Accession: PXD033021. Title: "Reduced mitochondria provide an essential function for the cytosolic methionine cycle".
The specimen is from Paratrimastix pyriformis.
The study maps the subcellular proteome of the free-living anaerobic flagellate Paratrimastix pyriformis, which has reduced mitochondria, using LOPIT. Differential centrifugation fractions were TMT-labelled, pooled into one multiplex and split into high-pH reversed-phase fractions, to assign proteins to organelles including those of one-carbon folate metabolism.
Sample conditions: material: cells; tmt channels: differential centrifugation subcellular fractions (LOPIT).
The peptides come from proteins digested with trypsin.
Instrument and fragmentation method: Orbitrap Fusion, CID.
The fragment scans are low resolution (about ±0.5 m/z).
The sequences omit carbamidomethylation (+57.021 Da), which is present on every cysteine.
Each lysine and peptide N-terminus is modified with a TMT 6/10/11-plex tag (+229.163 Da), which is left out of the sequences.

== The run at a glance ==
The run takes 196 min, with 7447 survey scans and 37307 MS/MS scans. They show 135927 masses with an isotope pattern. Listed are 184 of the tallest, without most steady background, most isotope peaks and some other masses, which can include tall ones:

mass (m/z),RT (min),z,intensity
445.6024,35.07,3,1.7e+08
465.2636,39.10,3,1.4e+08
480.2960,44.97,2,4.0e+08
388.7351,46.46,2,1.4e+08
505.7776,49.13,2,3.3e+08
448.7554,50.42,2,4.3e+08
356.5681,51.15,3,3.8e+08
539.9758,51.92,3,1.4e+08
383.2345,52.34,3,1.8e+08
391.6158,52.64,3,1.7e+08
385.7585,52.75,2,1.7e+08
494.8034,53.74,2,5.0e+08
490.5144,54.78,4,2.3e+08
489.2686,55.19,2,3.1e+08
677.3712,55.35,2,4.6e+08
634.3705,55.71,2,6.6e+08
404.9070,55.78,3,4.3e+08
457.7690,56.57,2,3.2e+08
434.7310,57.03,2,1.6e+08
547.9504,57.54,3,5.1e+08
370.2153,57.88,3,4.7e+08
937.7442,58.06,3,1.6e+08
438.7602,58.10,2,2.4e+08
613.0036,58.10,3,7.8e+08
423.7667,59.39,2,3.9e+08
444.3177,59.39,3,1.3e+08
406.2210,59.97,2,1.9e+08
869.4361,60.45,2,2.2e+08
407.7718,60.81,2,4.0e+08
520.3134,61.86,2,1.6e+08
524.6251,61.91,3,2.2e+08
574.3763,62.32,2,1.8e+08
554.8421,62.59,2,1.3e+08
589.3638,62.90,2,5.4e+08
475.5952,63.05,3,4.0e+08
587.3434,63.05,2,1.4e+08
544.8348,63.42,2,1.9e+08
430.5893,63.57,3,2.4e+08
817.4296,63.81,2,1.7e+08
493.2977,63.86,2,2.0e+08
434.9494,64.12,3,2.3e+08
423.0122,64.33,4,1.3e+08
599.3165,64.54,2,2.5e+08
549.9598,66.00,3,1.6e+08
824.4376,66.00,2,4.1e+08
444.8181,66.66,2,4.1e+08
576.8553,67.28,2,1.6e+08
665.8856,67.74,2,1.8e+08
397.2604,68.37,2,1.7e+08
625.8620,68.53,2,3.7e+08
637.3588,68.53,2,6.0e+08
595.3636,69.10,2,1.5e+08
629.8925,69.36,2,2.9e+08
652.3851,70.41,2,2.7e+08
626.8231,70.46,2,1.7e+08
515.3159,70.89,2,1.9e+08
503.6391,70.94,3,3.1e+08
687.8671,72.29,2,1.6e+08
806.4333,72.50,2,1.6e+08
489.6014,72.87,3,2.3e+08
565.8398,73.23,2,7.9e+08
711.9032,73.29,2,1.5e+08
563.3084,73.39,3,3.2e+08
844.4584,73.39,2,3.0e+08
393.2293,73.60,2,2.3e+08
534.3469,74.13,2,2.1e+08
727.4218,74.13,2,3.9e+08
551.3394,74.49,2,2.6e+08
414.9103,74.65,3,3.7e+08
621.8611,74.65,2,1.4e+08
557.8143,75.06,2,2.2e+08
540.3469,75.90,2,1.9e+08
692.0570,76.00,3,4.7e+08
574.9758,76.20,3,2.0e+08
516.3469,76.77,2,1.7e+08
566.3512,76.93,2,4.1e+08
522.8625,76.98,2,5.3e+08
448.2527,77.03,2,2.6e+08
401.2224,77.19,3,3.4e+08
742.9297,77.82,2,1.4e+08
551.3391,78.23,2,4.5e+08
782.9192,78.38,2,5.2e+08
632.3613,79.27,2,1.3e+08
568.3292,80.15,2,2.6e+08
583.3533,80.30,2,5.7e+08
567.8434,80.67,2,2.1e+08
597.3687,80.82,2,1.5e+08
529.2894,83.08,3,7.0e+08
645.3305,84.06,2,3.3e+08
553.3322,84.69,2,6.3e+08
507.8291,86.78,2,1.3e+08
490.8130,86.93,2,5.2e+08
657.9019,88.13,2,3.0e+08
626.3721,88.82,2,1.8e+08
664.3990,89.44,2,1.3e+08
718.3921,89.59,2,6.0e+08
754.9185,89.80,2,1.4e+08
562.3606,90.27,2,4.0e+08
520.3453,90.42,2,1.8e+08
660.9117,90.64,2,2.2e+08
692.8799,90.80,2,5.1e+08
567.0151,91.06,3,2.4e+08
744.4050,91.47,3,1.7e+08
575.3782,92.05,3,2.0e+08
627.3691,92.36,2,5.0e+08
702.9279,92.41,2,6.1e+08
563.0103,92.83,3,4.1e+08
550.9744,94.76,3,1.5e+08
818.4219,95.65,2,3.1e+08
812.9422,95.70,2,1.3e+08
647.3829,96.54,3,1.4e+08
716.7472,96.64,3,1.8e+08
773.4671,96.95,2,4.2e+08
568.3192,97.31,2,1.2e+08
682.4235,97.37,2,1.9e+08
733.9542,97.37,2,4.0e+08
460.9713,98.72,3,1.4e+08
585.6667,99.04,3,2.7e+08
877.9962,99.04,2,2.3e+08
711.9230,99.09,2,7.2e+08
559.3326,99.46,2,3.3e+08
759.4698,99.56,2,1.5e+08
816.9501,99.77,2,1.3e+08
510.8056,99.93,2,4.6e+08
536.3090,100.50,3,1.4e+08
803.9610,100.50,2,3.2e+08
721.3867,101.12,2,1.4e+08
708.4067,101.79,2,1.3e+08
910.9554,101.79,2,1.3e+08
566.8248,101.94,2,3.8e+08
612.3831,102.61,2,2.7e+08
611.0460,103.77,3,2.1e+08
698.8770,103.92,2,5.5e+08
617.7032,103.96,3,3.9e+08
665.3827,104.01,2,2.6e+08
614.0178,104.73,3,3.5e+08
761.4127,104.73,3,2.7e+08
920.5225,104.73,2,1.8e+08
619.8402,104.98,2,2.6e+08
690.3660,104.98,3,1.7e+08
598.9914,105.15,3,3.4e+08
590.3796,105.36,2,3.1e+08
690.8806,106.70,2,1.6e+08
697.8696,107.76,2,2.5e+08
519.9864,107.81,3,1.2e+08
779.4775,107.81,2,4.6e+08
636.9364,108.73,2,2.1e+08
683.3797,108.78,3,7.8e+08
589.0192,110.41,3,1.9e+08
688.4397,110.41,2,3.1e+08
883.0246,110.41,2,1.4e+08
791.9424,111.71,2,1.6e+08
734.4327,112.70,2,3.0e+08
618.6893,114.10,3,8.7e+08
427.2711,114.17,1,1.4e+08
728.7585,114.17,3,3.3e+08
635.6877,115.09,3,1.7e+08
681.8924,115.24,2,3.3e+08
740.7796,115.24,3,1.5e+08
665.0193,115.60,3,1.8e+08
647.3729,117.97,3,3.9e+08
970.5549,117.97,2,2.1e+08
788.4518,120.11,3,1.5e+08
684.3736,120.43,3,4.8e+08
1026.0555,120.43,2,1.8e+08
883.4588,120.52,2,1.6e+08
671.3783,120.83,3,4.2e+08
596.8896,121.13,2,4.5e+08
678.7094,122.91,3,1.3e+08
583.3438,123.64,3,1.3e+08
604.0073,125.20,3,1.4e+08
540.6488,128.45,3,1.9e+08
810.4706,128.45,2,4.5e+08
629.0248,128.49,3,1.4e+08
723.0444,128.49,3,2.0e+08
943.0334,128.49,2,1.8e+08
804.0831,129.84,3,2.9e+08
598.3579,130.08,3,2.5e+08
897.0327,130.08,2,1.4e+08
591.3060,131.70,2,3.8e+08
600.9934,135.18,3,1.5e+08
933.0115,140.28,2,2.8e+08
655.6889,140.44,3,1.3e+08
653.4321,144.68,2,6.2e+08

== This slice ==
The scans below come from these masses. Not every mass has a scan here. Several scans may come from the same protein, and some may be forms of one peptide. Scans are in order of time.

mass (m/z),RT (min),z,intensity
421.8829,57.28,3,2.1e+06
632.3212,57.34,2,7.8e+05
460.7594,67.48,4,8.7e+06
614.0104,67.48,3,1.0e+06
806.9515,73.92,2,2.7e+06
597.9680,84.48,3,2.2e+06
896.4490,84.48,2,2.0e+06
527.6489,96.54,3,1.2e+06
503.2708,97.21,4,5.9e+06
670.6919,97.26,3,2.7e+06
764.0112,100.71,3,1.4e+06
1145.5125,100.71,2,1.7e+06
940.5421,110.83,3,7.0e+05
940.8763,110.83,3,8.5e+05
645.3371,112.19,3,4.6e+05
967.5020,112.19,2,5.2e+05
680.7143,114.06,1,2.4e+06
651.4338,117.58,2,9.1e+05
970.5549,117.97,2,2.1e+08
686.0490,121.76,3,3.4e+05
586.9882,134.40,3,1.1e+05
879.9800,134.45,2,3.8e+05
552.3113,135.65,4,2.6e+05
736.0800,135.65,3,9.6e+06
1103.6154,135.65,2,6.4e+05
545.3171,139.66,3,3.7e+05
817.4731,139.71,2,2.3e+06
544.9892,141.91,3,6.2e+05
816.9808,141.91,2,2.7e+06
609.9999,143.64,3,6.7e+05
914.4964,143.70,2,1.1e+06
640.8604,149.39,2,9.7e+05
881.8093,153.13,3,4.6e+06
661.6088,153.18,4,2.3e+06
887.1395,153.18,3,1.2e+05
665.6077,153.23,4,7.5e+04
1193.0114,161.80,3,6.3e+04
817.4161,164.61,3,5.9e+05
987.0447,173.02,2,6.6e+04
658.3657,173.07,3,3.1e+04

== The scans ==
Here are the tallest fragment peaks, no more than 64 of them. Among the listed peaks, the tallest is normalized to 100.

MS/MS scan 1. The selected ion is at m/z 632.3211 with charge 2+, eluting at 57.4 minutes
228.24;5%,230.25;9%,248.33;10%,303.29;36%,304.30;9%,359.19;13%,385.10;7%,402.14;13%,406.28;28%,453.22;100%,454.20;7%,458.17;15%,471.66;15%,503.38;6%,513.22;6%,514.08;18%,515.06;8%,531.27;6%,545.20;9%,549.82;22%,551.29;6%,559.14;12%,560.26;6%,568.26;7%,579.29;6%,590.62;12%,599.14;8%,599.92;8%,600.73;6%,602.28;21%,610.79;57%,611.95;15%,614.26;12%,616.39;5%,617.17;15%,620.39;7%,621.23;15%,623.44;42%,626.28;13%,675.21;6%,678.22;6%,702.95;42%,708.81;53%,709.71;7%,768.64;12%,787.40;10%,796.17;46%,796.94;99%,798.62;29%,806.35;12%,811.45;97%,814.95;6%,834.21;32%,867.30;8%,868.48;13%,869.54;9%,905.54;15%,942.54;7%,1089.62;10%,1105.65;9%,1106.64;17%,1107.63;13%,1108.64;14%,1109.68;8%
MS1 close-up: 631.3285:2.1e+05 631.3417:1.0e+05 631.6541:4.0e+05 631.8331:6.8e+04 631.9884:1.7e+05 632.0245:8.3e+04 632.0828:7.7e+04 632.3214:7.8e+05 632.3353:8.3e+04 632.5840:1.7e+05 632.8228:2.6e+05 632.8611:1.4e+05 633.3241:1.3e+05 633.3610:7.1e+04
Putative peptide: EVTHDMFR [near certain, 99%]
Protein: UPF0652 protein (PAPYR_5856, A0ABQ8UL75)
Assignments: 359.19 b1 | 406.28 b5 2+ | 453.22 y3 | 454.20 y3 13C | 458.17 b2 | 531.27 a3 | 551.29 y4-NH3 | 568.26 y4 | 623.44 prec-H2O 2+ | 806.35 y6 | 811.45 b5 | 905.54 y7 | 942.54 b6 | 1089.62 b7

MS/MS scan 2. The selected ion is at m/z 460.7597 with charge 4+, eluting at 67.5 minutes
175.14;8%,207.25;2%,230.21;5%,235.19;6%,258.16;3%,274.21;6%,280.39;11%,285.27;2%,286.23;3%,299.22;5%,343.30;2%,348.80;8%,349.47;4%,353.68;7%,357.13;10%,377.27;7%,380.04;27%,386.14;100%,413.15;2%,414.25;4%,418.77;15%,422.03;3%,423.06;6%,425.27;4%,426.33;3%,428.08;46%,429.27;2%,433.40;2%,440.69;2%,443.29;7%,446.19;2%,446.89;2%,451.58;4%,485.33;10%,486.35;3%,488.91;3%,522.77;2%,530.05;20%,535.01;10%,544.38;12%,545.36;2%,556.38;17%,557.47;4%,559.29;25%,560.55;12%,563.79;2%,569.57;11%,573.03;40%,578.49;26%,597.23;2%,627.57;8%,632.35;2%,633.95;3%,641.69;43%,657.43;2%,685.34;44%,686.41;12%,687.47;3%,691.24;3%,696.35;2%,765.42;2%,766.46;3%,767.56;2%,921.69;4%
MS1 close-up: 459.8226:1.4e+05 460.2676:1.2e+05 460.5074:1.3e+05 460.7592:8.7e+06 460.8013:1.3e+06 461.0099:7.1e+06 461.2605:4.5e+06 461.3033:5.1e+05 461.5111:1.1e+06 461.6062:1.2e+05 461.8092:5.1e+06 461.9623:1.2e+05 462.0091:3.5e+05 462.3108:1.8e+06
Putative peptide: LAAAEPHGPAHVWVR [near certain, 99%]
Protein: Highly reducing polyketide synthase sdnO (PAPYR_8743, A0ABQ8UFG9)
Assignments: 175.14 y1 | 274.21 y2 | 280.39 y4 2+ | 343.30 b1 | 348.80 y5 2+ | 386.14 y10 3+ | 414.25 b2 | 428.08 b11 3+ | 443.29 y3-NH3 | 485.33 b3 | 486.35 b3 13C | 488.91 b8 2+ | 530.05 y9 2+ | 556.38 b4 | 557.47 b4 13C | 559.29 y4 | 573.03 b10 2+ | 578.49 y10 2+ | 632.35 b11-H2O 2+ | 641.69 b11 2+ | 685.34 b5 | 686.41 b5 13C | 696.35 y5

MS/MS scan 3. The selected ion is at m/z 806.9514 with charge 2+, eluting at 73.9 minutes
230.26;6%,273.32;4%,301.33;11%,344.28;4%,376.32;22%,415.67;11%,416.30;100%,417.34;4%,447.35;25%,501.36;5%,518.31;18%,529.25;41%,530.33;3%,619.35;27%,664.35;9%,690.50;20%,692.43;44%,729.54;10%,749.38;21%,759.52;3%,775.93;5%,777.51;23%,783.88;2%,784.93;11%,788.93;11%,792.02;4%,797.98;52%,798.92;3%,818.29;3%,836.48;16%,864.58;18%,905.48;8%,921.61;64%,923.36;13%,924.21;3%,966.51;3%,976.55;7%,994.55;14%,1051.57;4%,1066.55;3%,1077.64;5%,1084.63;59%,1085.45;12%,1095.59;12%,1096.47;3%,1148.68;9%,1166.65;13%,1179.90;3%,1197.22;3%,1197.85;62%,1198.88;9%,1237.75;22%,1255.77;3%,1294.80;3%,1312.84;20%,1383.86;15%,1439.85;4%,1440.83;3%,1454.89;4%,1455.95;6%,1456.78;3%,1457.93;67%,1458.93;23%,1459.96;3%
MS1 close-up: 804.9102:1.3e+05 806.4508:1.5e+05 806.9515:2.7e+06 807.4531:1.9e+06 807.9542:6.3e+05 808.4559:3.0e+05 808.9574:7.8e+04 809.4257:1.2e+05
Putative peptide: ADIYGSSATAAK [near certain, 99%]
Protein: Highly reducing polyketide synthase sdnO (PAPYR_8743, A0ABQ8UFG9)
Assignments: 273.32 a1 | 301.33 b1 | 376.32 y1 | 416.30 b2 | 417.34 b2 13C | 447.35 y2 | 518.31 y3 | 529.25 b3 | 530.33 b3 13C | 619.35 y4 | 664.35 a4 | 690.50 y5 | 692.43 b4 | 749.38 b5 | 759.52 y6-H2O | 777.51 y6 | 797.98 prec-H2O 2+ | 836.48 b6 | 864.58 y7 | 905.48 b7-H2O | 921.61 y8 | 923.36 b7 | 924.21 b7 13C | 966.51 a8 | 976.55 b8-H2O | 994.55 b8 | 1066.55 y9-H2O | 1077.64 b9-H2O | 1084.63 y9 | 1085.45 y9 13C | 1095.59 b9 | 1096.47 b9 13C | 1148.68 b10-H2O | 1166.65 b10 | 1197.85 y10 | 1198.88 y10 13C | 1237.75 b11 | 1294.80 y11-H2O | 1312.84 y11

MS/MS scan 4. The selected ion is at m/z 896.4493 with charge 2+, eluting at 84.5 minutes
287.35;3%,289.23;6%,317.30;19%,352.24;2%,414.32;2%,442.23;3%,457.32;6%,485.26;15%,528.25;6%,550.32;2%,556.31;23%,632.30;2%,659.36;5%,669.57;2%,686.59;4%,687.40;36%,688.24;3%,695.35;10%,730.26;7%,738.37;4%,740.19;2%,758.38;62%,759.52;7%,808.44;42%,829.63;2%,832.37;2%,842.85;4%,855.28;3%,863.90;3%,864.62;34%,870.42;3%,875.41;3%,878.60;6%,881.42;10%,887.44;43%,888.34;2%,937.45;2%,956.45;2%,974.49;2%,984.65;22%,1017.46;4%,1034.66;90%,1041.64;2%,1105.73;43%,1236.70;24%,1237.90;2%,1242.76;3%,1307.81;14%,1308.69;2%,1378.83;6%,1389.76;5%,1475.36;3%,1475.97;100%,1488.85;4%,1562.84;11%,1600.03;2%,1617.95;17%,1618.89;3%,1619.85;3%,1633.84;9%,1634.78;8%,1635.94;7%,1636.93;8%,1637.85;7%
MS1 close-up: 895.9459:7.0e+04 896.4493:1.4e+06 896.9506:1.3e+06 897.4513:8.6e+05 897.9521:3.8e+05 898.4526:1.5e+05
Putative peptide: SPAAMAPEGSNFVER [near certain, 99%]
Protein: UPF0652 protein (PAPYR_5856, A0ABQ8UL75)
Assignments: 287.35 y2-NH3 | 289.23 a1 | 317.30 b1 | 414.32 b2 | 457.32 a3 | 485.26 b3 | 550.32 y4 | 556.31 b4 | 659.36 a5 | 669.57 b5-H2O | 687.40 b5 | 688.24 b5 13C | 758.38 b6 | 759.52 b6 13C | 808.44 y7 | 887.44 prec-H2O 2+ | 937.45 y8 | 984.65 b8 | 1034.66 y9 | 1041.64 b9 | 1105.73 y10 | 1236.70 y11 | 1237.90 y11 13C | 1242.76 b11 | 1307.81 y12 | 1308.69 y12 13C | 1378.83 y13 | 1389.76 b12 | 1475.97 y14 | 1488.85 b13 | 1600.03 b14-H2O | 1617.95 b14 | 1618.89 b14 13C

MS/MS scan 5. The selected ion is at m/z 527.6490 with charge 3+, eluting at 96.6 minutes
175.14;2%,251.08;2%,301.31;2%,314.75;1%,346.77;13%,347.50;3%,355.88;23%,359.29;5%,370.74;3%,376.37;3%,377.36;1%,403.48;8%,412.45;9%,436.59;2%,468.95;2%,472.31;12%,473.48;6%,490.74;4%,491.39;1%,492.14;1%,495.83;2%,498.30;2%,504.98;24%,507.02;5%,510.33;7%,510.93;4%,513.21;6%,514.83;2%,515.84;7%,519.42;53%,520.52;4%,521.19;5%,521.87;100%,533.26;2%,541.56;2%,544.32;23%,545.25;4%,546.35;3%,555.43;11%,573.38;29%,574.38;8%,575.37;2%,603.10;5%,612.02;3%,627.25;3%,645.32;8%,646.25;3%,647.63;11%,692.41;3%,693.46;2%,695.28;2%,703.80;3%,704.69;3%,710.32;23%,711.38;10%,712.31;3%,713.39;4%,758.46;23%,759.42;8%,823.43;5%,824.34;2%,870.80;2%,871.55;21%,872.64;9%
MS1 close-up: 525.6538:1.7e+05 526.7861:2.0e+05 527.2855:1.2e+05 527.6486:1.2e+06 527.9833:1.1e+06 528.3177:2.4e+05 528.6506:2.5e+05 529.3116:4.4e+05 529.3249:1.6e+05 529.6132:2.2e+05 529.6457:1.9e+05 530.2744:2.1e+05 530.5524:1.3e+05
Putative peptide: AQDTLLHTLAIR [near certain, 99%]
Protein: Highly reducing polyketide synthase sdnO (PAPYR_8743, A0ABQ8UFG9)
Assignments: 175.14 y1 | 346.77 y9 3+ or y6-H2O 2+ | 355.88 y6 2+ | 359.29 y3 | 412.45 y7 2+ | 468.95 y8 2+ | 472.31 y4 | 504.98 b7 2+ | 519.42 y9 2+ | 521.87 prec-H2O 3+ | 544.32 b3 | 545.25 b3 13C | 555.43 b8 2+ | 573.38 y5 | 574.38 y5 13C | 612.02 b9 2+ | 645.32 b4 | 646.25 b4 13C | 647.63 b10 2+ | 692.41 y6-H2O | 710.32 y6 | 711.38 y6 13C | 758.46 b5 | 759.42 b5 13C | 823.43 y7 | 824.34 y7 13C | 871.55 b6 | 872.64 b6 13C

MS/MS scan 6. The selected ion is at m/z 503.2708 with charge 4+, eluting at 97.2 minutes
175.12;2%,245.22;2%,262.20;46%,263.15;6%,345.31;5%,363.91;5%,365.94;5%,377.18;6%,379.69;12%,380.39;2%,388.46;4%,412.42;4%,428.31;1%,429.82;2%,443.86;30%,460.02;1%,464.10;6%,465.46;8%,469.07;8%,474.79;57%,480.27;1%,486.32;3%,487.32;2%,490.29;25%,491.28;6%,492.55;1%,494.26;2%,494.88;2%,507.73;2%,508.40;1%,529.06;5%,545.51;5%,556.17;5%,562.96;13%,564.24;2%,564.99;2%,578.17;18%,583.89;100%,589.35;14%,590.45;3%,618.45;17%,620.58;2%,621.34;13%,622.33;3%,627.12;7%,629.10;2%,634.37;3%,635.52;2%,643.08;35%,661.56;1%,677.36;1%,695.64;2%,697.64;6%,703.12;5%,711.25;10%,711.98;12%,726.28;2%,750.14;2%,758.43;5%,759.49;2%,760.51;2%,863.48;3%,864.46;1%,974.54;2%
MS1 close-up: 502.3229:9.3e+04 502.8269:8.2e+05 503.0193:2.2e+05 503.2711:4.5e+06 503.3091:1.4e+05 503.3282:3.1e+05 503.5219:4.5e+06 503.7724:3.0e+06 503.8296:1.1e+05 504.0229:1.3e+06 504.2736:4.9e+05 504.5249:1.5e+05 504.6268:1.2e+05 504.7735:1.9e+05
Putative peptide: DYLHQLGVEHVLDSR [near certain, 99%]
Protein: Highly reducing polyketide synthase sdnO (PAPYR_8743, A0ABQ8UFG9)
Assignments: 262.20 y2 | 345.31 b1 | 363.91 y6 2+ | 377.18 y3 | 379.69 b4 2+ | 443.86 b5 2+ | 474.79 b10 3+ | 490.29 y4 | 491.28 y4 13C | 529.06 b7 2+ | 562.96 y10 2+ | 578.17 b8 2+ or b13-NH3 3+ | 583.89 b13 3+ | 589.35 y5 | 590.45 y5 13C | 621.34 b3 | 622.33 b3 13C | 643.08 b9 2+ | 711.25 b10 2+ | 758.43 b4 | 759.49 b4 13C

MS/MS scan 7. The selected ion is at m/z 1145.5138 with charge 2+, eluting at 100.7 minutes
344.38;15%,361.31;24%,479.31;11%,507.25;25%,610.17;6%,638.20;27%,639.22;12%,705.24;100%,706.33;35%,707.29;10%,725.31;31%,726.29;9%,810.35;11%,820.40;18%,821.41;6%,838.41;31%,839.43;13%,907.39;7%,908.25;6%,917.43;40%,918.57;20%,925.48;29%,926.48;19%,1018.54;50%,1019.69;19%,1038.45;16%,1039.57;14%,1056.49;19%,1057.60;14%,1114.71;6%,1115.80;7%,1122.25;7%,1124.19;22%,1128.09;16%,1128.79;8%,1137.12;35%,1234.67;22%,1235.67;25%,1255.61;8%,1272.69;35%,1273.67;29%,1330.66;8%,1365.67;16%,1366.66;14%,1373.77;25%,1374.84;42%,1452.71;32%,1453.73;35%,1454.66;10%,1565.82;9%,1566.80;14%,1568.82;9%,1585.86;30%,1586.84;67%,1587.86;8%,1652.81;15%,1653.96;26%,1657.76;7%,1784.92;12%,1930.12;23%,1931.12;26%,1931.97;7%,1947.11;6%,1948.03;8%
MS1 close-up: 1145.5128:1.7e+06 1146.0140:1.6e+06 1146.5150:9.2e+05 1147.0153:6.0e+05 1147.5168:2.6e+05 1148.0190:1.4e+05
Putative peptide: NYMSLSMSETPDAASDADR [near certain, 99%]
Protein: Highly reducing polyketide synthase sdnO (PAPYR_8743, A0ABQ8UFG9)
Assignments: 344.38 b1 | 361.31 y3 | 479.31 a2 | 507.25 b2 | 610.17 a3 | 638.20 b3 | 639.22 b3 13C | 705.24 y7 | 706.33 y7 13C | 725.31 b4 | 726.29 b4 13C | 820.40 y8 | 838.41 b5 | 839.43 b5 13C | 907.39 b6-H2O | 917.43 y9 | 918.57 y9 13C | 925.48 b6 | 926.48 b6 13C | 1018.54 y10 | 1019.69 y10 13C | 1038.45 b7-H2O | 1056.49 b7 | 1057.60 b7 13C | 1115.80 a8 | 1234.67 y12 | 1255.61 b9-NH3 | 1272.69 b9 | 1273.67 b9 13C | 1365.67 y13 | 1366.66 y13 13C | 1373.77 b10 | 1452.71 y14 | 1453.73 b11-NH3 | 1454.66 b11-NH3 13C | 1565.82 y15 | 1568.82 b12-NH3 | 1585.86 b12 | 1652.81 y16 | 1930.12 b16 | 1931.12 b16 13C | 1947.11 y18 | 1948.03 y18 13C

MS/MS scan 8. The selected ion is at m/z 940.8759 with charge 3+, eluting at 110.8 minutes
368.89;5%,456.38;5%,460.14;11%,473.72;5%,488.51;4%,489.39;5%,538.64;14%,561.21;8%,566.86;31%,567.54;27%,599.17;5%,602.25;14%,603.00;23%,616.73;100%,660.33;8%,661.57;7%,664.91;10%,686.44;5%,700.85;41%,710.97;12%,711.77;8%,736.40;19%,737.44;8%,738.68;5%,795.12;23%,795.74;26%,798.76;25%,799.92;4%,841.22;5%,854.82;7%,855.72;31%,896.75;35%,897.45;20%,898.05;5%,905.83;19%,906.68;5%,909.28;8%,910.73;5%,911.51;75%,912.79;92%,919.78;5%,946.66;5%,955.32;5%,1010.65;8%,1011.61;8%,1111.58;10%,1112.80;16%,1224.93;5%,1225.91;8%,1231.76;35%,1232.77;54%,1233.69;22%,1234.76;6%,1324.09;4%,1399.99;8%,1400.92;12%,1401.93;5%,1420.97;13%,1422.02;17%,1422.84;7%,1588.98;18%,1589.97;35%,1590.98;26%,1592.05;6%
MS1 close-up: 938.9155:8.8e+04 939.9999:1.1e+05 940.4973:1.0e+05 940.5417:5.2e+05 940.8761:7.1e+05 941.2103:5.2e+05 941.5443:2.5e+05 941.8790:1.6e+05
Putative peptide: LQQHPIEGVPAPVLTVPQQAQIAR selected as M+1 [near certain, 99%]
Protein: Exportin-1/Importin-beta-like domain-containing protein (PAPYR_7513, A0ABQ8UFC4)
Assignments: 368.89 b4 2+ | 456.38 y8 2+ | 473.72 b6 2+ | 538.64 b7 2+ | 566.86 b8 2+ | 616.73 b9 2+ | 664.91 b10 2+ | 686.44 y6 | 700.85 b11 2+ | 710.97 y13 2+ | 736.40 b4 | 737.44 b4 13C | 795.12 y15 2+ | 798.76 b13 2+ | 896.75 b15-H2O 2+ | 905.83 b15 2+ | 911.51 y8 | 946.66 b6 | 955.32 b16 2+ | 1010.65 y9 | 1111.58 y10 | 1231.76 b9 | 1399.99 b11 | 1420.97 y13 | 1588.98 y15

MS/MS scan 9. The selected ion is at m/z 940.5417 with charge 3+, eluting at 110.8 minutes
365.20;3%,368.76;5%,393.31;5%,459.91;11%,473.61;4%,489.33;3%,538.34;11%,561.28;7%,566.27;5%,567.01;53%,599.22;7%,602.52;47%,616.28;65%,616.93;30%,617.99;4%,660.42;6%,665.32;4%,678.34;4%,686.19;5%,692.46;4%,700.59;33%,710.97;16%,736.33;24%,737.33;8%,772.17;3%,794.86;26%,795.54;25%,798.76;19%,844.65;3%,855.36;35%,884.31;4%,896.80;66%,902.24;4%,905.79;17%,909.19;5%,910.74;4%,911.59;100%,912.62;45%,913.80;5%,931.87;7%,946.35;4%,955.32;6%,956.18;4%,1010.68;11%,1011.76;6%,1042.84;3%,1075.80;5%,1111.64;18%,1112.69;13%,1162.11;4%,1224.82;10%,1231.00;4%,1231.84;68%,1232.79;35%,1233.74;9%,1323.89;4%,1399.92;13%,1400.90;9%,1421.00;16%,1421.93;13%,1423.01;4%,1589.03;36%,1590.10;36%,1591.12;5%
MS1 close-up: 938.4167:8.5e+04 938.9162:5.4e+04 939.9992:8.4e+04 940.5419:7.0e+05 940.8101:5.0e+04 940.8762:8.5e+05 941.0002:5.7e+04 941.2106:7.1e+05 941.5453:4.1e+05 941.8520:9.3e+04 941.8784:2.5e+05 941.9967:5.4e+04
Putative peptide: LQQHPIEGVPAPVLTVPQQAQIAR [near certain, 99%]
Protein: Exportin-1/Importin-beta-like domain-containing protein (PAPYR_7513, A0ABQ8UFC4)
Assignments: 368.76 b4 2+ | 538.34 b7 2+ | 567.01 b8 2+ | 616.28 b9 2+ | 700.59 b11 2+ | 710.97 y13 2+ | 794.86 y15 2+ | 798.76 b13 2+ | 844.65 y16 2+ | 855.36 b14 2+ | 896.80 b15-H2O 2+ | 905.79 b15 2+ | 911.59 y8 | 912.62 y8 13C | 946.35 b16-H2O 2+ | 955.32 b16 2+ | 1010.68 y9 | 1011.76 y9 13C | 1042.84 y20 2+ | 1075.80 b7 | 1111.64 y10 | 1112.69 y10 13C | 1224.82 y11 | 1231.84 b9 | 1232.79 b9 13C | 1323.89 y12 | 1399.92 b11 | 1400.90 b11 13C | 1421.00 y13 | 1421.93 y13 13C | 1589.03 y15 | 1590.10 y15 13C

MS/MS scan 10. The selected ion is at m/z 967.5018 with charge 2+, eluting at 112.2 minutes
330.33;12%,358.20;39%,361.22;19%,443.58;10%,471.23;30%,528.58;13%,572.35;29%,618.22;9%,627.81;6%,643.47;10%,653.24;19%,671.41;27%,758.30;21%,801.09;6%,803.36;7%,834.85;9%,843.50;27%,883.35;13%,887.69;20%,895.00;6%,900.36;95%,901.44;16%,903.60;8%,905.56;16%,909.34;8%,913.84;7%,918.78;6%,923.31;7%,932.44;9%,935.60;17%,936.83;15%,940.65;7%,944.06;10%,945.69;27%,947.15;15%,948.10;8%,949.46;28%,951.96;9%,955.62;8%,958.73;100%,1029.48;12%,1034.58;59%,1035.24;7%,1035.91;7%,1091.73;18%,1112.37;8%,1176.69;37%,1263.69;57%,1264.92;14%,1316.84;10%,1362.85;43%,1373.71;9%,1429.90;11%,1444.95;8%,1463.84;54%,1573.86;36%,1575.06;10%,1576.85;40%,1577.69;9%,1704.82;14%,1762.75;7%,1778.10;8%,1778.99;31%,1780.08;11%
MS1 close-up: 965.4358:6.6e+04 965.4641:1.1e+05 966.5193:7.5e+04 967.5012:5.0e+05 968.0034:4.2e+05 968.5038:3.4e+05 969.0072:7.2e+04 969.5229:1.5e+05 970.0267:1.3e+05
Putative peptide: QLTVSFEGPQGAEWR [near certain, 99%]
Protein: Highly reducing polyketide synthase sdnO (PAPYR_8743, A0ABQ8UFG9)
Assignments: 330.33 a1 | 358.20 b1 | 361.22 y2 | 471.23 b2 | 572.35 b3 | 618.22 y5 | 643.47 a4 | 671.41 b4 | 758.30 b5 | 843.50 y7 | 883.35 y8-NH3 | 887.69 b6-H2O | 900.36 y8 | 901.44 y8 13C | 905.56 b6 | 958.73 prec-H2O 2+ | 1029.48 y9 | 1034.58 b7 | 1091.73 b8 | 1176.69 y10 | 1263.69 y11 | 1316.84 b10 | 1362.85 y12 | 1373.71 b11 | 1444.95 b12 | 1463.84 y13 | 1573.86 b13 | 1575.06 b13 13C | 1576.85 y14 | 1577.69 y14 13C

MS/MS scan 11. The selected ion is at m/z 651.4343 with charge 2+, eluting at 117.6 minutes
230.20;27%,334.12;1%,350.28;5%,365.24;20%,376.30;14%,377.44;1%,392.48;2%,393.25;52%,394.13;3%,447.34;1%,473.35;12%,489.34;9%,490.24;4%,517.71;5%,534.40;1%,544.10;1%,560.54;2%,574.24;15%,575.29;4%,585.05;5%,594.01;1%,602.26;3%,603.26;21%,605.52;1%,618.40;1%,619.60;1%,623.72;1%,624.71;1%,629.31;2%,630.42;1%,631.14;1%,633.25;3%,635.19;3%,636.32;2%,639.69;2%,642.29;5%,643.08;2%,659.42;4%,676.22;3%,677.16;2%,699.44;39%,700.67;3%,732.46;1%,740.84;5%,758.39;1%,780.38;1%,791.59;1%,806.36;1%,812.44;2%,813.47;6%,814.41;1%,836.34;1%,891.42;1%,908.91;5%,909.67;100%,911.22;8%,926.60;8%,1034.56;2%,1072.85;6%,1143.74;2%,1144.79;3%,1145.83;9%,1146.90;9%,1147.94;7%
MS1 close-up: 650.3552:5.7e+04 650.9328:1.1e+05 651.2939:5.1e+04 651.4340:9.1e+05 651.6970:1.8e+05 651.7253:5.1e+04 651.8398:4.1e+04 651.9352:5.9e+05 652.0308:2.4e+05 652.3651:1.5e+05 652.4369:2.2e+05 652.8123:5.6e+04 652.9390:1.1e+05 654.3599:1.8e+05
Putative peptide: YPLPLIK [very likely, 95%]
Protein: Exportin-1/Importin-beta-like domain-containing protein (PAPYR_7513, A0ABQ8UFC4)
Assignments: 350.28 y4 2+ | 365.24 a1 | 376.30 y1 | 377.44 y1 13C | 393.25 b1 | 394.13 b1 13C | 489.34 y2 | 490.24 b2 | 603.26 b3 | 699.44 y4 | 812.44 y5 | 813.47 b5 | 814.41 b5 13C | 909.67 y6 | 926.60 b6

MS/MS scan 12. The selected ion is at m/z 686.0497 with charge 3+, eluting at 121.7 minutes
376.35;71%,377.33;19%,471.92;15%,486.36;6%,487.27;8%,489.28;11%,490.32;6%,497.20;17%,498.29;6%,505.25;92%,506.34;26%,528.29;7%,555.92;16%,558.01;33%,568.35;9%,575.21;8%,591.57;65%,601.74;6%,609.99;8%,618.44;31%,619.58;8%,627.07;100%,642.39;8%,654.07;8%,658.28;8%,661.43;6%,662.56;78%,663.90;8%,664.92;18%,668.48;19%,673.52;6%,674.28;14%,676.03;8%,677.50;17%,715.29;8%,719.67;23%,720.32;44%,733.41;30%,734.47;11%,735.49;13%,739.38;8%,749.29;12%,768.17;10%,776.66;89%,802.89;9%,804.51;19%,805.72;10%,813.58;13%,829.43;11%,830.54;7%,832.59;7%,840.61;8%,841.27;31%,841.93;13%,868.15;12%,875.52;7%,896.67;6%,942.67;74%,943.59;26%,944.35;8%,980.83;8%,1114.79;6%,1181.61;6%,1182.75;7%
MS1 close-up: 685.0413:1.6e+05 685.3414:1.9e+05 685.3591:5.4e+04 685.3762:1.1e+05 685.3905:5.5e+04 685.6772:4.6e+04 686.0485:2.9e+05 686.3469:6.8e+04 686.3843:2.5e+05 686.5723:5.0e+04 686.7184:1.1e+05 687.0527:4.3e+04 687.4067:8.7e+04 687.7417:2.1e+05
Putative peptide: LEN[+0.9840]AGNLPAAAADLEK [likely, 80%]; LENAGN[+0.9840]LPAAAADLEK [long shot, 10%]
Protein: Highly reducing polyketide synthase sdnO (PAPYR_8743, A0ABQ8UFG9)
Assignments under the best match: 376.35 y1 | 377.33 y1 13C | 471.92 b7 2+ | 487.27 y2-H2O | 505.25 y2 | 506.34 y2 13C | 555.92 b9 2+ | 558.01 y9 2+ | 591.57 b10 2+ | 618.44 y3 | 619.58 y3 13C | 627.07 b11 2+ | 658.28 b4 | 662.56 b12 2+ | 715.29 b5 | 720.32 b13 2+ | 733.41 y4 | 734.47 y4 13C | 735.49 y13 2+ | 776.66 b14 2+ | 804.51 y5 | 829.43 b6 | 830.54 b6 13C | 841.27 b15 2+ | 875.52 y6 | 942.67 b7 | 943.59 b7 13C | 1114.79 y9 | 1181.61 b10

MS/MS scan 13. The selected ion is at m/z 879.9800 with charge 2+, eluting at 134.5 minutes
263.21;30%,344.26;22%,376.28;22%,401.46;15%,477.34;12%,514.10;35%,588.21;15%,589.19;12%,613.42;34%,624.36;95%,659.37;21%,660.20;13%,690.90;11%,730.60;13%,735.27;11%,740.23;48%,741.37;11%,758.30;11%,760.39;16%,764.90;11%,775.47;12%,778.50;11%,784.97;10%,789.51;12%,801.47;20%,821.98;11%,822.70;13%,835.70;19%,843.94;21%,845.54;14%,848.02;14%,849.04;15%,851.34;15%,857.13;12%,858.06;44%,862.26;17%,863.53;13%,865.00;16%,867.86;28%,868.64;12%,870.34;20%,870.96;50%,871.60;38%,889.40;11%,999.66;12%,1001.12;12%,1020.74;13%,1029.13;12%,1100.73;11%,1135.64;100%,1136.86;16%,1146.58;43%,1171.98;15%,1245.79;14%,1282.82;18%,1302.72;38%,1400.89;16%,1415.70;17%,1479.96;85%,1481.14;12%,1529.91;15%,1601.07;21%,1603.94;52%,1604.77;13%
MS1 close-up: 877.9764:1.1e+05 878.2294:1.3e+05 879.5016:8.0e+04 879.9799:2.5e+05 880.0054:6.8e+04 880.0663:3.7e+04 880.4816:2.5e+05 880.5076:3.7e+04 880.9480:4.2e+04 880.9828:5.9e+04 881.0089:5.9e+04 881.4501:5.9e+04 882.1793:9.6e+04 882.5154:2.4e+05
Putative peptide: NLGVFEMDFTK [near certain, 99%]
Protein: Highly reducing polyketide synthase sdnO (PAPYR_8743, A0ABQ8UFG9)
Assignments: 344.26 b1 | 376.28 y1 | 477.34 y2 | 514.10 b3 | 613.42 b4 | 624.36 y3 | 760.39 b5 | 870.34 y5 | 870.96 prec-H2O 2+ | 889.40 b6 | 999.66 y6 | 1020.74 b7 | 1135.64 b8 | 1146.58 y7 | 1245.79 y8 | 1282.82 b9 | 1302.72 y9 | 1415.70 y10

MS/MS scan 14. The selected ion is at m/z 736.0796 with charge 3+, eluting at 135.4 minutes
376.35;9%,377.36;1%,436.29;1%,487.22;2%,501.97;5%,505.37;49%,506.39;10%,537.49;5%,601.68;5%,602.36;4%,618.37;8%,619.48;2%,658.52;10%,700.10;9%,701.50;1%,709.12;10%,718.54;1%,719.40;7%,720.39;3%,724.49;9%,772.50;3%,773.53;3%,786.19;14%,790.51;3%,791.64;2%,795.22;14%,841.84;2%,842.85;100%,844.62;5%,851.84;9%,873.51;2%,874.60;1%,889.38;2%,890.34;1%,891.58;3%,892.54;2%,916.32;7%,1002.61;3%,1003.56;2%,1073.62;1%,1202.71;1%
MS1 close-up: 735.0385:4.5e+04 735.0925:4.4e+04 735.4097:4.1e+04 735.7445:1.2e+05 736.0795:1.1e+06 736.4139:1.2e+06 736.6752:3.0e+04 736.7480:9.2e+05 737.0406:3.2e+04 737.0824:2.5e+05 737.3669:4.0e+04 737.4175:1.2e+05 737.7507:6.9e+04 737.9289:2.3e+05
Putative peptide: ETEQTAIAELTATIEK [near certain, 99%]
Protein: Highly reducing polyketide synthase sdnO (PAPYR_8743, A0ABQ8UFG9)
Assignments: 376.35 y1 | 377.36 y1 13C | 505.37 y2 | 506.39 y2 13C | 537.49 b8 2+ | 618.37 y3 | 619.48 y3 13C | 658.52 b10 2+ | 700.10 b11-H2O 2+ | 709.12 b11 2+ | 719.40 y4 | 720.39 y4 13C | 772.50 y5-H2O | 786.19 b13-H2O 2+ | 790.51 y5 | 791.64 y5 13C | 795.22 b13 2+ | 842.85 b14-H2O 2+ | 851.84 b14 2+ | 891.58 y6 | 892.54 y6 13C | 1002.61 b7 | 1003.56 b7 13C | 1073.62 b8 | 1202.71 b9

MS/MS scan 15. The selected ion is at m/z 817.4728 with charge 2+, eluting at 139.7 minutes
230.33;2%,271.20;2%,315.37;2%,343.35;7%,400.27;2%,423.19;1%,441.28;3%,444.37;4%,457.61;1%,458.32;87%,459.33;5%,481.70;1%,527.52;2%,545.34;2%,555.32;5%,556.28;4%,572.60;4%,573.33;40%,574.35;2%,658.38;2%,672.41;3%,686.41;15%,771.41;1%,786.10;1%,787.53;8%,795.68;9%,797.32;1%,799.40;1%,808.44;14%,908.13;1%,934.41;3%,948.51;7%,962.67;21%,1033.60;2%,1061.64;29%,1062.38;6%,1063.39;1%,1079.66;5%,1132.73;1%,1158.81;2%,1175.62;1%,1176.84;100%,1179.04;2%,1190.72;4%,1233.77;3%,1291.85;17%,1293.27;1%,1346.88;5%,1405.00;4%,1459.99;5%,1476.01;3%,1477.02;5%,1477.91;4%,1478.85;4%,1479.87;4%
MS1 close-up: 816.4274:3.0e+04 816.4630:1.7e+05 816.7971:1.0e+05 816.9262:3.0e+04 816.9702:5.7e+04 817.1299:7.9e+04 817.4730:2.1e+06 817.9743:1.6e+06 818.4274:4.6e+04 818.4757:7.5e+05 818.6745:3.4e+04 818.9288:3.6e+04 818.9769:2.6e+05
Putative peptide: LTELEFVN[+0.9840]GIIR [very likely, 90%]
Protein: a variant or close relative of Uncharacterized protein (PAPYR_7484, A0ABQ8UD26)
Assignments: 271.20 y2-NH3 | 315.37 a1 | 343.35 b1 | 441.28 y4-NH3 | 444.37 b2 | 458.32 y4 | 459.33 y4 13C | 545.34 a3 | 573.33 y5 or b3 | 672.41 y6 | 686.41 b4 | 787.53 a5 | 808.44 prec-H2O 2+ | 948.51 y8 | 962.67 b6 | 1033.60 a7 | 1061.64 y9 or b7 | 1158.81 b8-H2O | 1176.84 b8 | 1190.72 y10 | 1233.77 b9 | 1291.85 y11 | 1346.88 b10 | 1459.99 b11

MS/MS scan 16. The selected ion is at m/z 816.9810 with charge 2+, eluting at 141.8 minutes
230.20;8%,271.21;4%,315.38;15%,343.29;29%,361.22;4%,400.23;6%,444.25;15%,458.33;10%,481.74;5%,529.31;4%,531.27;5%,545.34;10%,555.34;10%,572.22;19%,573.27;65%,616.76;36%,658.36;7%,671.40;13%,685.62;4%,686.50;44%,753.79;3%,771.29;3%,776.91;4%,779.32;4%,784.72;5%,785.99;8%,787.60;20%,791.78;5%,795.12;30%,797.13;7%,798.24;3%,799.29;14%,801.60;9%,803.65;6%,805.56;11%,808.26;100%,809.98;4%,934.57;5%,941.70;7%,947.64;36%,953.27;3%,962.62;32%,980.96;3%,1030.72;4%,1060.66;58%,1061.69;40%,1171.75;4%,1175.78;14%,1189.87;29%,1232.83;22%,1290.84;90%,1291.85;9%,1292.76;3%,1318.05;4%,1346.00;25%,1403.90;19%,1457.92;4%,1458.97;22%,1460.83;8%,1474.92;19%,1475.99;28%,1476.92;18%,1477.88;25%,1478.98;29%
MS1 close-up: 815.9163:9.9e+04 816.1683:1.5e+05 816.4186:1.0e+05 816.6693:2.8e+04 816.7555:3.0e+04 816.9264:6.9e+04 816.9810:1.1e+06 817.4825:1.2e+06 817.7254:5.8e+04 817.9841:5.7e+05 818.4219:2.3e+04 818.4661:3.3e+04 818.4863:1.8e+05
Compared with scan 15, this peptide measures about 0.98 Da lighter. Shared peaks include scan 15's b1, b2, b4, b6 and y4.
Putative peptide: LTELEFVNGIIR [near certain, 99%]
Protein: a variant or close relative of Uncharacterized protein (PAPYR_7484, A0ABQ8UD26)
Assignments: 271.21 y2-NH3 | 315.38 a1 | 343.29 b1 | 444.25 b2 | 458.33 y4 | 545.34 a3 | 555.34 b3-H2O or y5-NH3 | 572.22 y5 | 573.27 b3 | 658.36 a4 | 671.40 y6 | 686.50 b4 | 787.60 a5 | 801.60 y7-NH3 | 808.26 prec-H2O 2+ | 934.57 a6 | 947.64 y8 | 962.62 b6 | 1060.66 y9 | 1171.75 y10-H2O | 1175.78 b8 | 1189.87 y10 | 1232.83 b9 | 1290.84 y11 | 1291.85 y11 13C | 1346.00 b10 | 1458.97 b11

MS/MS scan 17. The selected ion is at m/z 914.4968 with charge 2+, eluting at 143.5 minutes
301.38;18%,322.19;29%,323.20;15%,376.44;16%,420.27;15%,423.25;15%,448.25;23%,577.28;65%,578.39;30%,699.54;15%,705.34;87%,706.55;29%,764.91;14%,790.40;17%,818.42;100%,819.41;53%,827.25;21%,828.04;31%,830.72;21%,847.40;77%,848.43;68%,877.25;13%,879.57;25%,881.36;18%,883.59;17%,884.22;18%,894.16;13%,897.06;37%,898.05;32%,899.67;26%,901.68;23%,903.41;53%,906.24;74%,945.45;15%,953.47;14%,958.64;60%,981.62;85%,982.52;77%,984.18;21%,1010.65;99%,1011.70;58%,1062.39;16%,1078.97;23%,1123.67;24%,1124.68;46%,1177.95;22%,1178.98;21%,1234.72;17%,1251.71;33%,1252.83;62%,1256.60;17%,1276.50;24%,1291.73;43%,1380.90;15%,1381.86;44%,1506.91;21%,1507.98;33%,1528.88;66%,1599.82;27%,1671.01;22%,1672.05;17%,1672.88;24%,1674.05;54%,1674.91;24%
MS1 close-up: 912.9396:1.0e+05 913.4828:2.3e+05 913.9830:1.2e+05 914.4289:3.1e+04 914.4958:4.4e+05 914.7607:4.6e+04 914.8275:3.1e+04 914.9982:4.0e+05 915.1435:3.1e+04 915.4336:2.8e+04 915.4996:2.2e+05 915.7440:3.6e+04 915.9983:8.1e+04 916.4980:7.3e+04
Putative peptide: AFEQIYPVLSEFR [near certain, 99%]
Protein: TATA-box-binding protein (PAPYR_2252, A0ABQ8UV26)
Assignments: 322.19 y2 | 420.27 a2 | 448.25 b2 | 577.28 b3 | 578.39 b3 13C | 705.34 b4 | 790.40 a5 | 818.42 b5 | 819.41 b5 13C | 847.40 y7 | 953.47 a6 | 981.62 b6 | 1010.65 y8 | 1011.70 y8 13C | 1123.67 y9 | 1251.71 y10 | 1506.91 b11

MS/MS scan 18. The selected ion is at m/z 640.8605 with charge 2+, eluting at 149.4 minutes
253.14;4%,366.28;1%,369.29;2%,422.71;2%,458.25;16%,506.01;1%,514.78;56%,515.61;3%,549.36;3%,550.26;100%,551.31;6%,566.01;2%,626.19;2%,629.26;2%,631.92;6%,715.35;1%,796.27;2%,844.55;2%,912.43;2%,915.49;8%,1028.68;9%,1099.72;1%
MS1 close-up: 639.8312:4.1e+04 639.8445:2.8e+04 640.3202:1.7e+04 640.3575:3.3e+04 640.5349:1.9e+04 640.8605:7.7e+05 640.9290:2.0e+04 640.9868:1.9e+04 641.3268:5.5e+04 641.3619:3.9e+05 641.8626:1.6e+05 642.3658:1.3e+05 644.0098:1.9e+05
Putative peptide: LMLQEALAY [very likely, 90%]
Protein: Highly reducing polyketide synthase sdnO (PAPYR_8743, A0ABQ8UFG9)
Assignments: 253.14 y2 | 366.28 y3 | 549.36 y5-NH3 | 631.92 prec-H2O 2+ | 844.55 b5 | 915.49 b6 | 1028.68 b7 | 1099.72 b8

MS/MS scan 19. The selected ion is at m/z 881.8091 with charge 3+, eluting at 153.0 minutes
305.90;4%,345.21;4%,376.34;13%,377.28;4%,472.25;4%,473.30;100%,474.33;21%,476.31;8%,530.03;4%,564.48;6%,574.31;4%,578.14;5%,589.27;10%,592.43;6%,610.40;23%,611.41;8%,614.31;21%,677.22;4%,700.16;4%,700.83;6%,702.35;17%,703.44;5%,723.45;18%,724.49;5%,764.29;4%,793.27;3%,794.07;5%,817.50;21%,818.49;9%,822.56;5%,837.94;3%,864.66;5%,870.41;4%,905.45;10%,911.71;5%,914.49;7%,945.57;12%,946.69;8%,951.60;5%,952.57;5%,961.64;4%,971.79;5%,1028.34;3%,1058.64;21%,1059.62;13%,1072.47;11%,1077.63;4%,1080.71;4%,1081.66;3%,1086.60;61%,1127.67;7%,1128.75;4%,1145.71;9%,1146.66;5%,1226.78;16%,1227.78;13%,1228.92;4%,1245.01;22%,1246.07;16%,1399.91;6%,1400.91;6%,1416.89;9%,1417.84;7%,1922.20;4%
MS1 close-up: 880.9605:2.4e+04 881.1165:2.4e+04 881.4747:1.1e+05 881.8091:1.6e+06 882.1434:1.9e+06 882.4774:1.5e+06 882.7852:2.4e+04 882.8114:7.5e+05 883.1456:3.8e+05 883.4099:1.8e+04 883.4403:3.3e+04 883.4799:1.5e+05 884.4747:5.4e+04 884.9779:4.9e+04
Putative peptide: DMLLDQLSVGDFEEVLHPK [near certain, 99%]
Protein: Highly reducing polyketide synthase sdnO (PAPYR_8743, A0ABQ8UFG9)
Assignments: 305.90 y3 2+ | 345.21 b1 | 376.34 y1 | 377.28 y1 13C | 473.30 y2 | 474.33 y2 13C | 476.31 b2 | 589.27 b3 | 592.43 y3-H2O | 610.40 y3 | 611.41 y3 13C | 702.35 b4 | 703.44 b4 13C | 723.45 y4 | 724.49 y4 13C | 817.50 b5 | 818.49 b5 13C | 822.56 y5 | 837.94 b13-H2O 2+ | 905.45 y14-NH3 2+ or y14-H2O 2+ | 911.71 b14 2+ | 945.57 b6 | 946.69 b6 13C | 951.60 y6 | 971.79 y15 2+ | 1028.34 y16 2+ | 1058.64 b7 | 1059.62 b7 13C | 1080.71 y7 | 1081.66 y7 13C | 1127.67 b8-H2O | 1128.75 b8-H2O 13C | 1145.71 b8 | 1146.66 b8 13C | 1226.78 b9-H2O | 1227.78 y8 | 1228.92 y8 13C | 1416.89 b11 | 1417.84 b11 13C

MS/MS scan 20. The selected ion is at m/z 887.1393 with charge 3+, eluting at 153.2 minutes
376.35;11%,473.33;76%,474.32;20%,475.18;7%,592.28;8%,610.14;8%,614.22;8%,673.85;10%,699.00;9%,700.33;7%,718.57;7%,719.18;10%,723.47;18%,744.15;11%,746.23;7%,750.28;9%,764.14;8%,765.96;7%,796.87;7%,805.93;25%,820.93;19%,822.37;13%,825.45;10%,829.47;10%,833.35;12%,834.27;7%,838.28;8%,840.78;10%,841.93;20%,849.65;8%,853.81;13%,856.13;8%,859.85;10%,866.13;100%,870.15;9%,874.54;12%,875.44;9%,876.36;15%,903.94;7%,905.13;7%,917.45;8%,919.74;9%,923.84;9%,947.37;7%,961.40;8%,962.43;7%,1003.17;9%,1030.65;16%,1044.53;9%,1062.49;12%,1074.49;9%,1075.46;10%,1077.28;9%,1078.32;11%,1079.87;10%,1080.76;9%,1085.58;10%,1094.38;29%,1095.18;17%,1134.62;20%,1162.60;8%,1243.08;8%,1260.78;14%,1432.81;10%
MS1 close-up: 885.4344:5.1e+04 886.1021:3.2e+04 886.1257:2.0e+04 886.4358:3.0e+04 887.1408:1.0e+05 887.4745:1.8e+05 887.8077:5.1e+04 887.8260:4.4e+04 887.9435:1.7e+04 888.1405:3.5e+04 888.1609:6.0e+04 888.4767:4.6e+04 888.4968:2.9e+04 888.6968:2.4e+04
Compared with scan 19, the neutral mass is about 15.99 Da heavier. Shared peaks include scan 19's y1, y2, y4 and y5. Shifted by that mass: that scan's b4 to 718.57, b5 to 833.35, b6 to 961.40, b7 to 1074.49, b11 to 1432.81.
Putative peptide: DM[+15.9949]LLDQLSVGDFEEVLHPK [near certain, 99%]
Protein: Highly reducing polyketide synthase sdnO (PAPYR_8743, A0ABQ8UFG9)
Assignments: 376.35 y1 | 473.33 y2 | 474.32 y2 13C | 610.14 y3 or y14 3+ | 718.57 b4 | 723.47 y4 | 750.28 y11 2+ | 822.37 y5 | 833.35 b5 | 834.27 b5 13C | 905.13 y14-H2O 2+ | 919.74 b14 2+ | 961.40 b6 | 1074.49 b7 | 1094.38 b17 2+ | 1260.78 b9 | 1432.81 b11

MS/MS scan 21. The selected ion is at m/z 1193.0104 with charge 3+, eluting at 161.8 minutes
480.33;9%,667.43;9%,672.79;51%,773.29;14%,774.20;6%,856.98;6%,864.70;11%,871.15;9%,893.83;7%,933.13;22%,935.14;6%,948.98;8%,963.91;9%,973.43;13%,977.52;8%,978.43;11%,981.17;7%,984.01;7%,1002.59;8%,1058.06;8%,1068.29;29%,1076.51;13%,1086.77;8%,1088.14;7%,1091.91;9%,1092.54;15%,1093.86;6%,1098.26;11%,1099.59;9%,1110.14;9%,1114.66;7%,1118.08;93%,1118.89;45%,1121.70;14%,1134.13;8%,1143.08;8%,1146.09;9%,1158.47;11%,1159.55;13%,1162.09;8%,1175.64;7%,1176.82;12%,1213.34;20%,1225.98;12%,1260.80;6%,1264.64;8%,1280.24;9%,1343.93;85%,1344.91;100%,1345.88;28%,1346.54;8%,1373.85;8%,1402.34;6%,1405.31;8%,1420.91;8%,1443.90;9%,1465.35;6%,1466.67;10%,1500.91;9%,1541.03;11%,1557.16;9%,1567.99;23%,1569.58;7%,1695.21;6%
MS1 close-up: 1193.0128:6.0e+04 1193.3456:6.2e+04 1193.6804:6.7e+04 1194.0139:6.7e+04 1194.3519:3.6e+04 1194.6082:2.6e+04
Putative peptide: VILAM[+15.9949]PQCPLAQPAGASALVPPTIAPPSVVPLR [toss-up, 60%]
Protein: Highly reducing polyketide synthase sdnO (PAPYR_8743, A0ABQ8UFG9), if the peptide is right
Assignments: 672.79 y13 2+ | 864.70 y8 | 1002.59 b18-H2O 2+ | 1068.29 b19 2+ | 1118.08 b20 2+ | 1162.09 y24 2+ | 1343.93 y13 | 1567.99 b12

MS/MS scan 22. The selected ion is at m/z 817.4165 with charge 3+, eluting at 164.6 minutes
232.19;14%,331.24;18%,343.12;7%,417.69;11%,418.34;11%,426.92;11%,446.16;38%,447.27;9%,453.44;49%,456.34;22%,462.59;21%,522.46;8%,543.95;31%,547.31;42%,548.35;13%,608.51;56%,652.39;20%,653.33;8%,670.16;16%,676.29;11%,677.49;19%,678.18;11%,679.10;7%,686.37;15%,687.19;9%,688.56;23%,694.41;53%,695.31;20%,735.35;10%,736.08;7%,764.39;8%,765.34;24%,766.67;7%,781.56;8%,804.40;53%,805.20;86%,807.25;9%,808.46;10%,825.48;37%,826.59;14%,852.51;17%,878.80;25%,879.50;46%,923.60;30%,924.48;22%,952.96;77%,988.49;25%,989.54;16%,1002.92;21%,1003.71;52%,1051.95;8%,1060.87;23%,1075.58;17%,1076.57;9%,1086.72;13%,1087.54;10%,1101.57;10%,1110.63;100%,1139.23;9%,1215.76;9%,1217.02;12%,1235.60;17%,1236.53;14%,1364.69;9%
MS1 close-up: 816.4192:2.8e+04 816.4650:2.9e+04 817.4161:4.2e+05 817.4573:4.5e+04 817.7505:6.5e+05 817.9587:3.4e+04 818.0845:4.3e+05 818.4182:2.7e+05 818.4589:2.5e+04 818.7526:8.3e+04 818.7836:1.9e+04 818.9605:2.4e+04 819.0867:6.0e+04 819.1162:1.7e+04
Putative peptide: LLPVLSAYECSYMFTDVGR [near certain, 99%]
Protein: Highly reducing polyketide synthase sdnO (PAPYR_8743, A0ABQ8UFG9)
Assignments: 232.19 y2 | 331.24 y3 | 343.12 b1 | 446.16 y4 | 447.27 y4 13C | 456.34 b2 | 543.95 b8 2+ | 547.31 y5 | 548.35 y5 13C | 608.51 b9 2+ | 652.39 b4 | 653.33 b4 13C | 676.29 y6-H2O | 688.56 b10 2+ | 694.41 y6 | 695.31 y6 13C | 764.39 y12 2+ | 804.40 b12-H2O 2+ | 808.46 y7-NH3 | 825.48 y7 | 826.59 y7 13C | 852.51 b6 | 878.80 b13 2+ | 923.60 b7 | 924.48 b7 13C | 952.96 b14 2+ | 988.49 y8 | 989.54 y8 13C | 1002.92 b15 2+ | 1060.87 b16 2+ | 1075.58 y9 | 1076.57 y9 13C | 1086.72 b8 | 1087.54 b8 13C | 1215.76 b9 | 1235.60 y10 | 1236.53 y10 13C | 1364.69 y11

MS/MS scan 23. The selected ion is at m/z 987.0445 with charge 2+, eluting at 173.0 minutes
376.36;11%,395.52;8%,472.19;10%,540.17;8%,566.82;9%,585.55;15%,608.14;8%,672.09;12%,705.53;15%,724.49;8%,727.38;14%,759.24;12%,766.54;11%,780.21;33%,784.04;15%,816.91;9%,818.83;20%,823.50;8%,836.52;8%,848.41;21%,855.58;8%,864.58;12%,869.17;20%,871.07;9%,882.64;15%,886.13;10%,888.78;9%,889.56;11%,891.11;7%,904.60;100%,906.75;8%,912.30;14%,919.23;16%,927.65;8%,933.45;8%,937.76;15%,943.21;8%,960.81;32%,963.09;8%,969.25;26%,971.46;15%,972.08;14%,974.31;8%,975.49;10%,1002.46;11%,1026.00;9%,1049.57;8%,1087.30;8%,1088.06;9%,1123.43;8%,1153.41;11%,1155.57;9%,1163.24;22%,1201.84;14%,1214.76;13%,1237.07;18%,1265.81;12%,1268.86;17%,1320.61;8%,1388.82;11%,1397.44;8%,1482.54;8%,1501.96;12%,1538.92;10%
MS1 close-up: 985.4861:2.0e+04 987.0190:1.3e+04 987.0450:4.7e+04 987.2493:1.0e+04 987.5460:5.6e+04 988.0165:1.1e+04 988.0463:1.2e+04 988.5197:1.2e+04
Putative peptide: EIISSPDPSLQGLQLF [very likely, 85%]
Protein: Exportin-1/Importin-beta-like domain-containing protein (PAPYR_7513, A0ABQ8UFC4)
Assignments: 472.19 b2 | 585.55 b3 | 705.53 y6 | 818.83 y7 | 971.46 b7 | 1002.46 y9 | 1155.57 b9 | 1214.76 y11 | 1268.86 b10 | 1388.82 y13 | 1501.96 y14

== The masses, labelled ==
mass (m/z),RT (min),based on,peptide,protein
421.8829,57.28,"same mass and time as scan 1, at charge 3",EVTHDMFR,UPF0652 protein (A0ABQ8UL75)
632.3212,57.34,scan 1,EVTHDMFR,UPF0652 protein (A0ABQ8UL75)
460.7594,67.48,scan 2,LAAAEPHGPAHVWVR,Highly reducing polyketide synthase sdnO (A0ABQ8UFG9)
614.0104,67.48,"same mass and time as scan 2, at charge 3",LAAAEPHGPAHVWVR,Highly reducing polyketide synthase sdnO (A0ABQ8UFG9)
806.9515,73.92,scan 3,ADIYGSSATAAK,Highly reducing polyketide synthase sdnO (A0ABQ8UFG9)
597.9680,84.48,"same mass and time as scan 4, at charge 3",SPAAMAPEGSNFVER,UPF0652 protein (A0ABQ8UL75)
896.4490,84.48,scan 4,SPAAMAPEGSNFVER,UPF0652 protein (A0ABQ8UL75)
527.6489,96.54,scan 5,AQDTLLHTLAIR,Highly reducing polyketide synthase sdnO (A0ABQ8UFG9)
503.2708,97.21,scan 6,DYLHQLGVEHVLDSR,Highly reducing polyketide synthase sdnO (A0ABQ8UFG9)
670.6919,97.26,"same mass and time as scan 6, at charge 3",DYLHQLGVEHVLDSR,Highly reducing polyketide synthase sdnO (A0ABQ8UFG9)
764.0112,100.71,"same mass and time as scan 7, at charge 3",NYMSLSMSETPDAASDADR,Highly reducing polyketide synthase sdnO (A0ABQ8UFG9)
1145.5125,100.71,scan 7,NYMSLSMSETPDAASDADR,Highly reducing polyketide synthase sdnO (A0ABQ8UFG9)
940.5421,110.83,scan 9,LQQHPIEGVPAPVLTVPQQAQIAR,Exportin-1/Importin-beta-like domain-containing protein (A0ABQ8UFC4)
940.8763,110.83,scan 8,LQQHPIEGVPAPVLTVPQQAQIAR selected as M+1,Exportin-1/Importin-beta-like domain-containing protein (A0ABQ8UFC4)
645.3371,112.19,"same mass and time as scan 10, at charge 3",QLTVSFEGPQGAEWR,Highly reducing polyketide synthase sdnO (A0ABQ8UFG9)
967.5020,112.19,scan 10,QLTVSFEGPQGAEWR,Highly reducing polyketide synthase sdnO (A0ABQ8UFG9)
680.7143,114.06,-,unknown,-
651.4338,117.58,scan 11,YPLPLIK,Exportin-1/Importin-beta-like domain-containing protein (A0ABQ8UFC4)
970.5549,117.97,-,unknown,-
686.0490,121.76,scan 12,LEN[+0.9840]AGNLPAAAADLEK (site uncertain),Highly reducing polyketide synthase sdnO (A0ABQ8UFG9)
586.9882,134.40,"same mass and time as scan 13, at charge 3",NLGVFEMDFTK,Highly reducing polyketide synthase sdnO (A0ABQ8UFG9)
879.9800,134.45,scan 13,NLGVFEMDFTK,Highly reducing polyketide synthase sdnO (A0ABQ8UFG9)
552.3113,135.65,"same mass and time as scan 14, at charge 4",ETEQTAIAELTATIEK,Highly reducing polyketide synthase sdnO (A0ABQ8UFG9)
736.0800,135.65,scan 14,ETEQTAIAELTATIEK,Highly reducing polyketide synthase sdnO (A0ABQ8UFG9)
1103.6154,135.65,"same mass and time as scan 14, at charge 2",ETEQTAIAELTATIEK,Highly reducing polyketide synthase sdnO (A0ABQ8UFG9)
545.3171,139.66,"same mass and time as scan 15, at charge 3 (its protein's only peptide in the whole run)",LTELEFVN[+0.9840]GIIR,a variant or close relative of Uncharacterized protein (A0ABQ8UD26) (rests on one peptide)
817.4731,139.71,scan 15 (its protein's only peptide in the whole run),LTELEFVN[+0.9840]GIIR,a variant or close relative of Uncharacterized protein (A0ABQ8UD26) (rests on one peptide)
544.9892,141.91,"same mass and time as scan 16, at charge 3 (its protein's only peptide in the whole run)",LTELEFVNGIIR,a variant or close relative of Uncharacterized protein (A0ABQ8UD26) (rests on one peptide)
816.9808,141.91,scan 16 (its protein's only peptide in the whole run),LTELEFVNGIIR,a variant or close relative of Uncharacterized protein (A0ABQ8UD26) (rests on one peptide)
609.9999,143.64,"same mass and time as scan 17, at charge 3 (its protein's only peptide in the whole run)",AFEQIYPVLSEFR,TATA-box-binding protein (A0ABQ8UV26) (rests on one peptide)
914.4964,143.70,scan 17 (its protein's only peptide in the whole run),AFEQIYPVLSEFR,TATA-box-binding protein (A0ABQ8UV26) (rests on one peptide)
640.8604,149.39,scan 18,LMLQEALAY,Highly reducing polyketide synthase sdnO (A0ABQ8UFG9)
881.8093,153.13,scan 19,DMLLDQLSVGDFEEVLHPK,Highly reducing polyketide synthase sdnO (A0ABQ8UFG9)
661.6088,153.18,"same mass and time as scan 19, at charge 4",DMLLDQLSVGDFEEVLHPK,Highly reducing polyketide synthase sdnO (A0ABQ8UFG9)
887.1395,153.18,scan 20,DM[+15.9949]LLDQLSVGDFEEVLHPK,Highly reducing polyketide synthase sdnO (A0ABQ8UFG9)
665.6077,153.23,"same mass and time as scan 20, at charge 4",DM[+15.9949]LLDQLSVGDFEEVLHPK,Highly reducing polyketide synthase sdnO (A0ABQ8UFG9)
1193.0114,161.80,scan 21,VILAM[+15.9949]PQCPLAQPAGASALVPPTIAPPSVVPLR (uncertain),"Highly reducing polyketide synthase sdnO (A0ABQ8UFG9), if the peptide is right"
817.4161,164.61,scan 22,LLPVLSAYECSYMFTDVGR,Highly reducing polyketide synthase sdnO (A0ABQ8UFG9)
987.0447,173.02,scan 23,EIISSPDPSLQGLQLF,Exportin-1/Importin-beta-like domain-containing protein (A0ABQ8UFC4)
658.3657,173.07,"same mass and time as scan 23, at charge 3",EIISSPDPSLQGLQLF,Exportin-1/Importin-beta-like domain-containing protein (A0ABQ8UFC4)

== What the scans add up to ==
- Scans 1 and 4: 2 peptides of UPF0652 protein (PAPYR_5856, A0ABQ8UL75). These scans cover residues 147-161 and 433-440 of its 618 residues.
- Scans 2, 3, 5, 6, 7, 10, 12, 13, 14, 18, 19, 20 and 22: 12 peptides of Highly reducing polyketide synthase sdnO (PAPYR_8743, A0ABQ8UFG9). These scans cover residues 1591-1609, 2261-2275, 2324-2335, 2551-2581, 2617-2635, 2798-2808, 2863-2878, 3050-3064, 3066-3084, 3416-3424 and 3435-3446 of its 3497 residues. Scan 21 may belong here too.
- Scans 8, 9, 11 and 23: 3 peptides of Exportin-1/Importin-beta-like domain-containing protein (PAPYR_7513, A0ABQ8UFC4). These scans cover residues 46-61, 100-106 and 393-416 of its 1301 residues.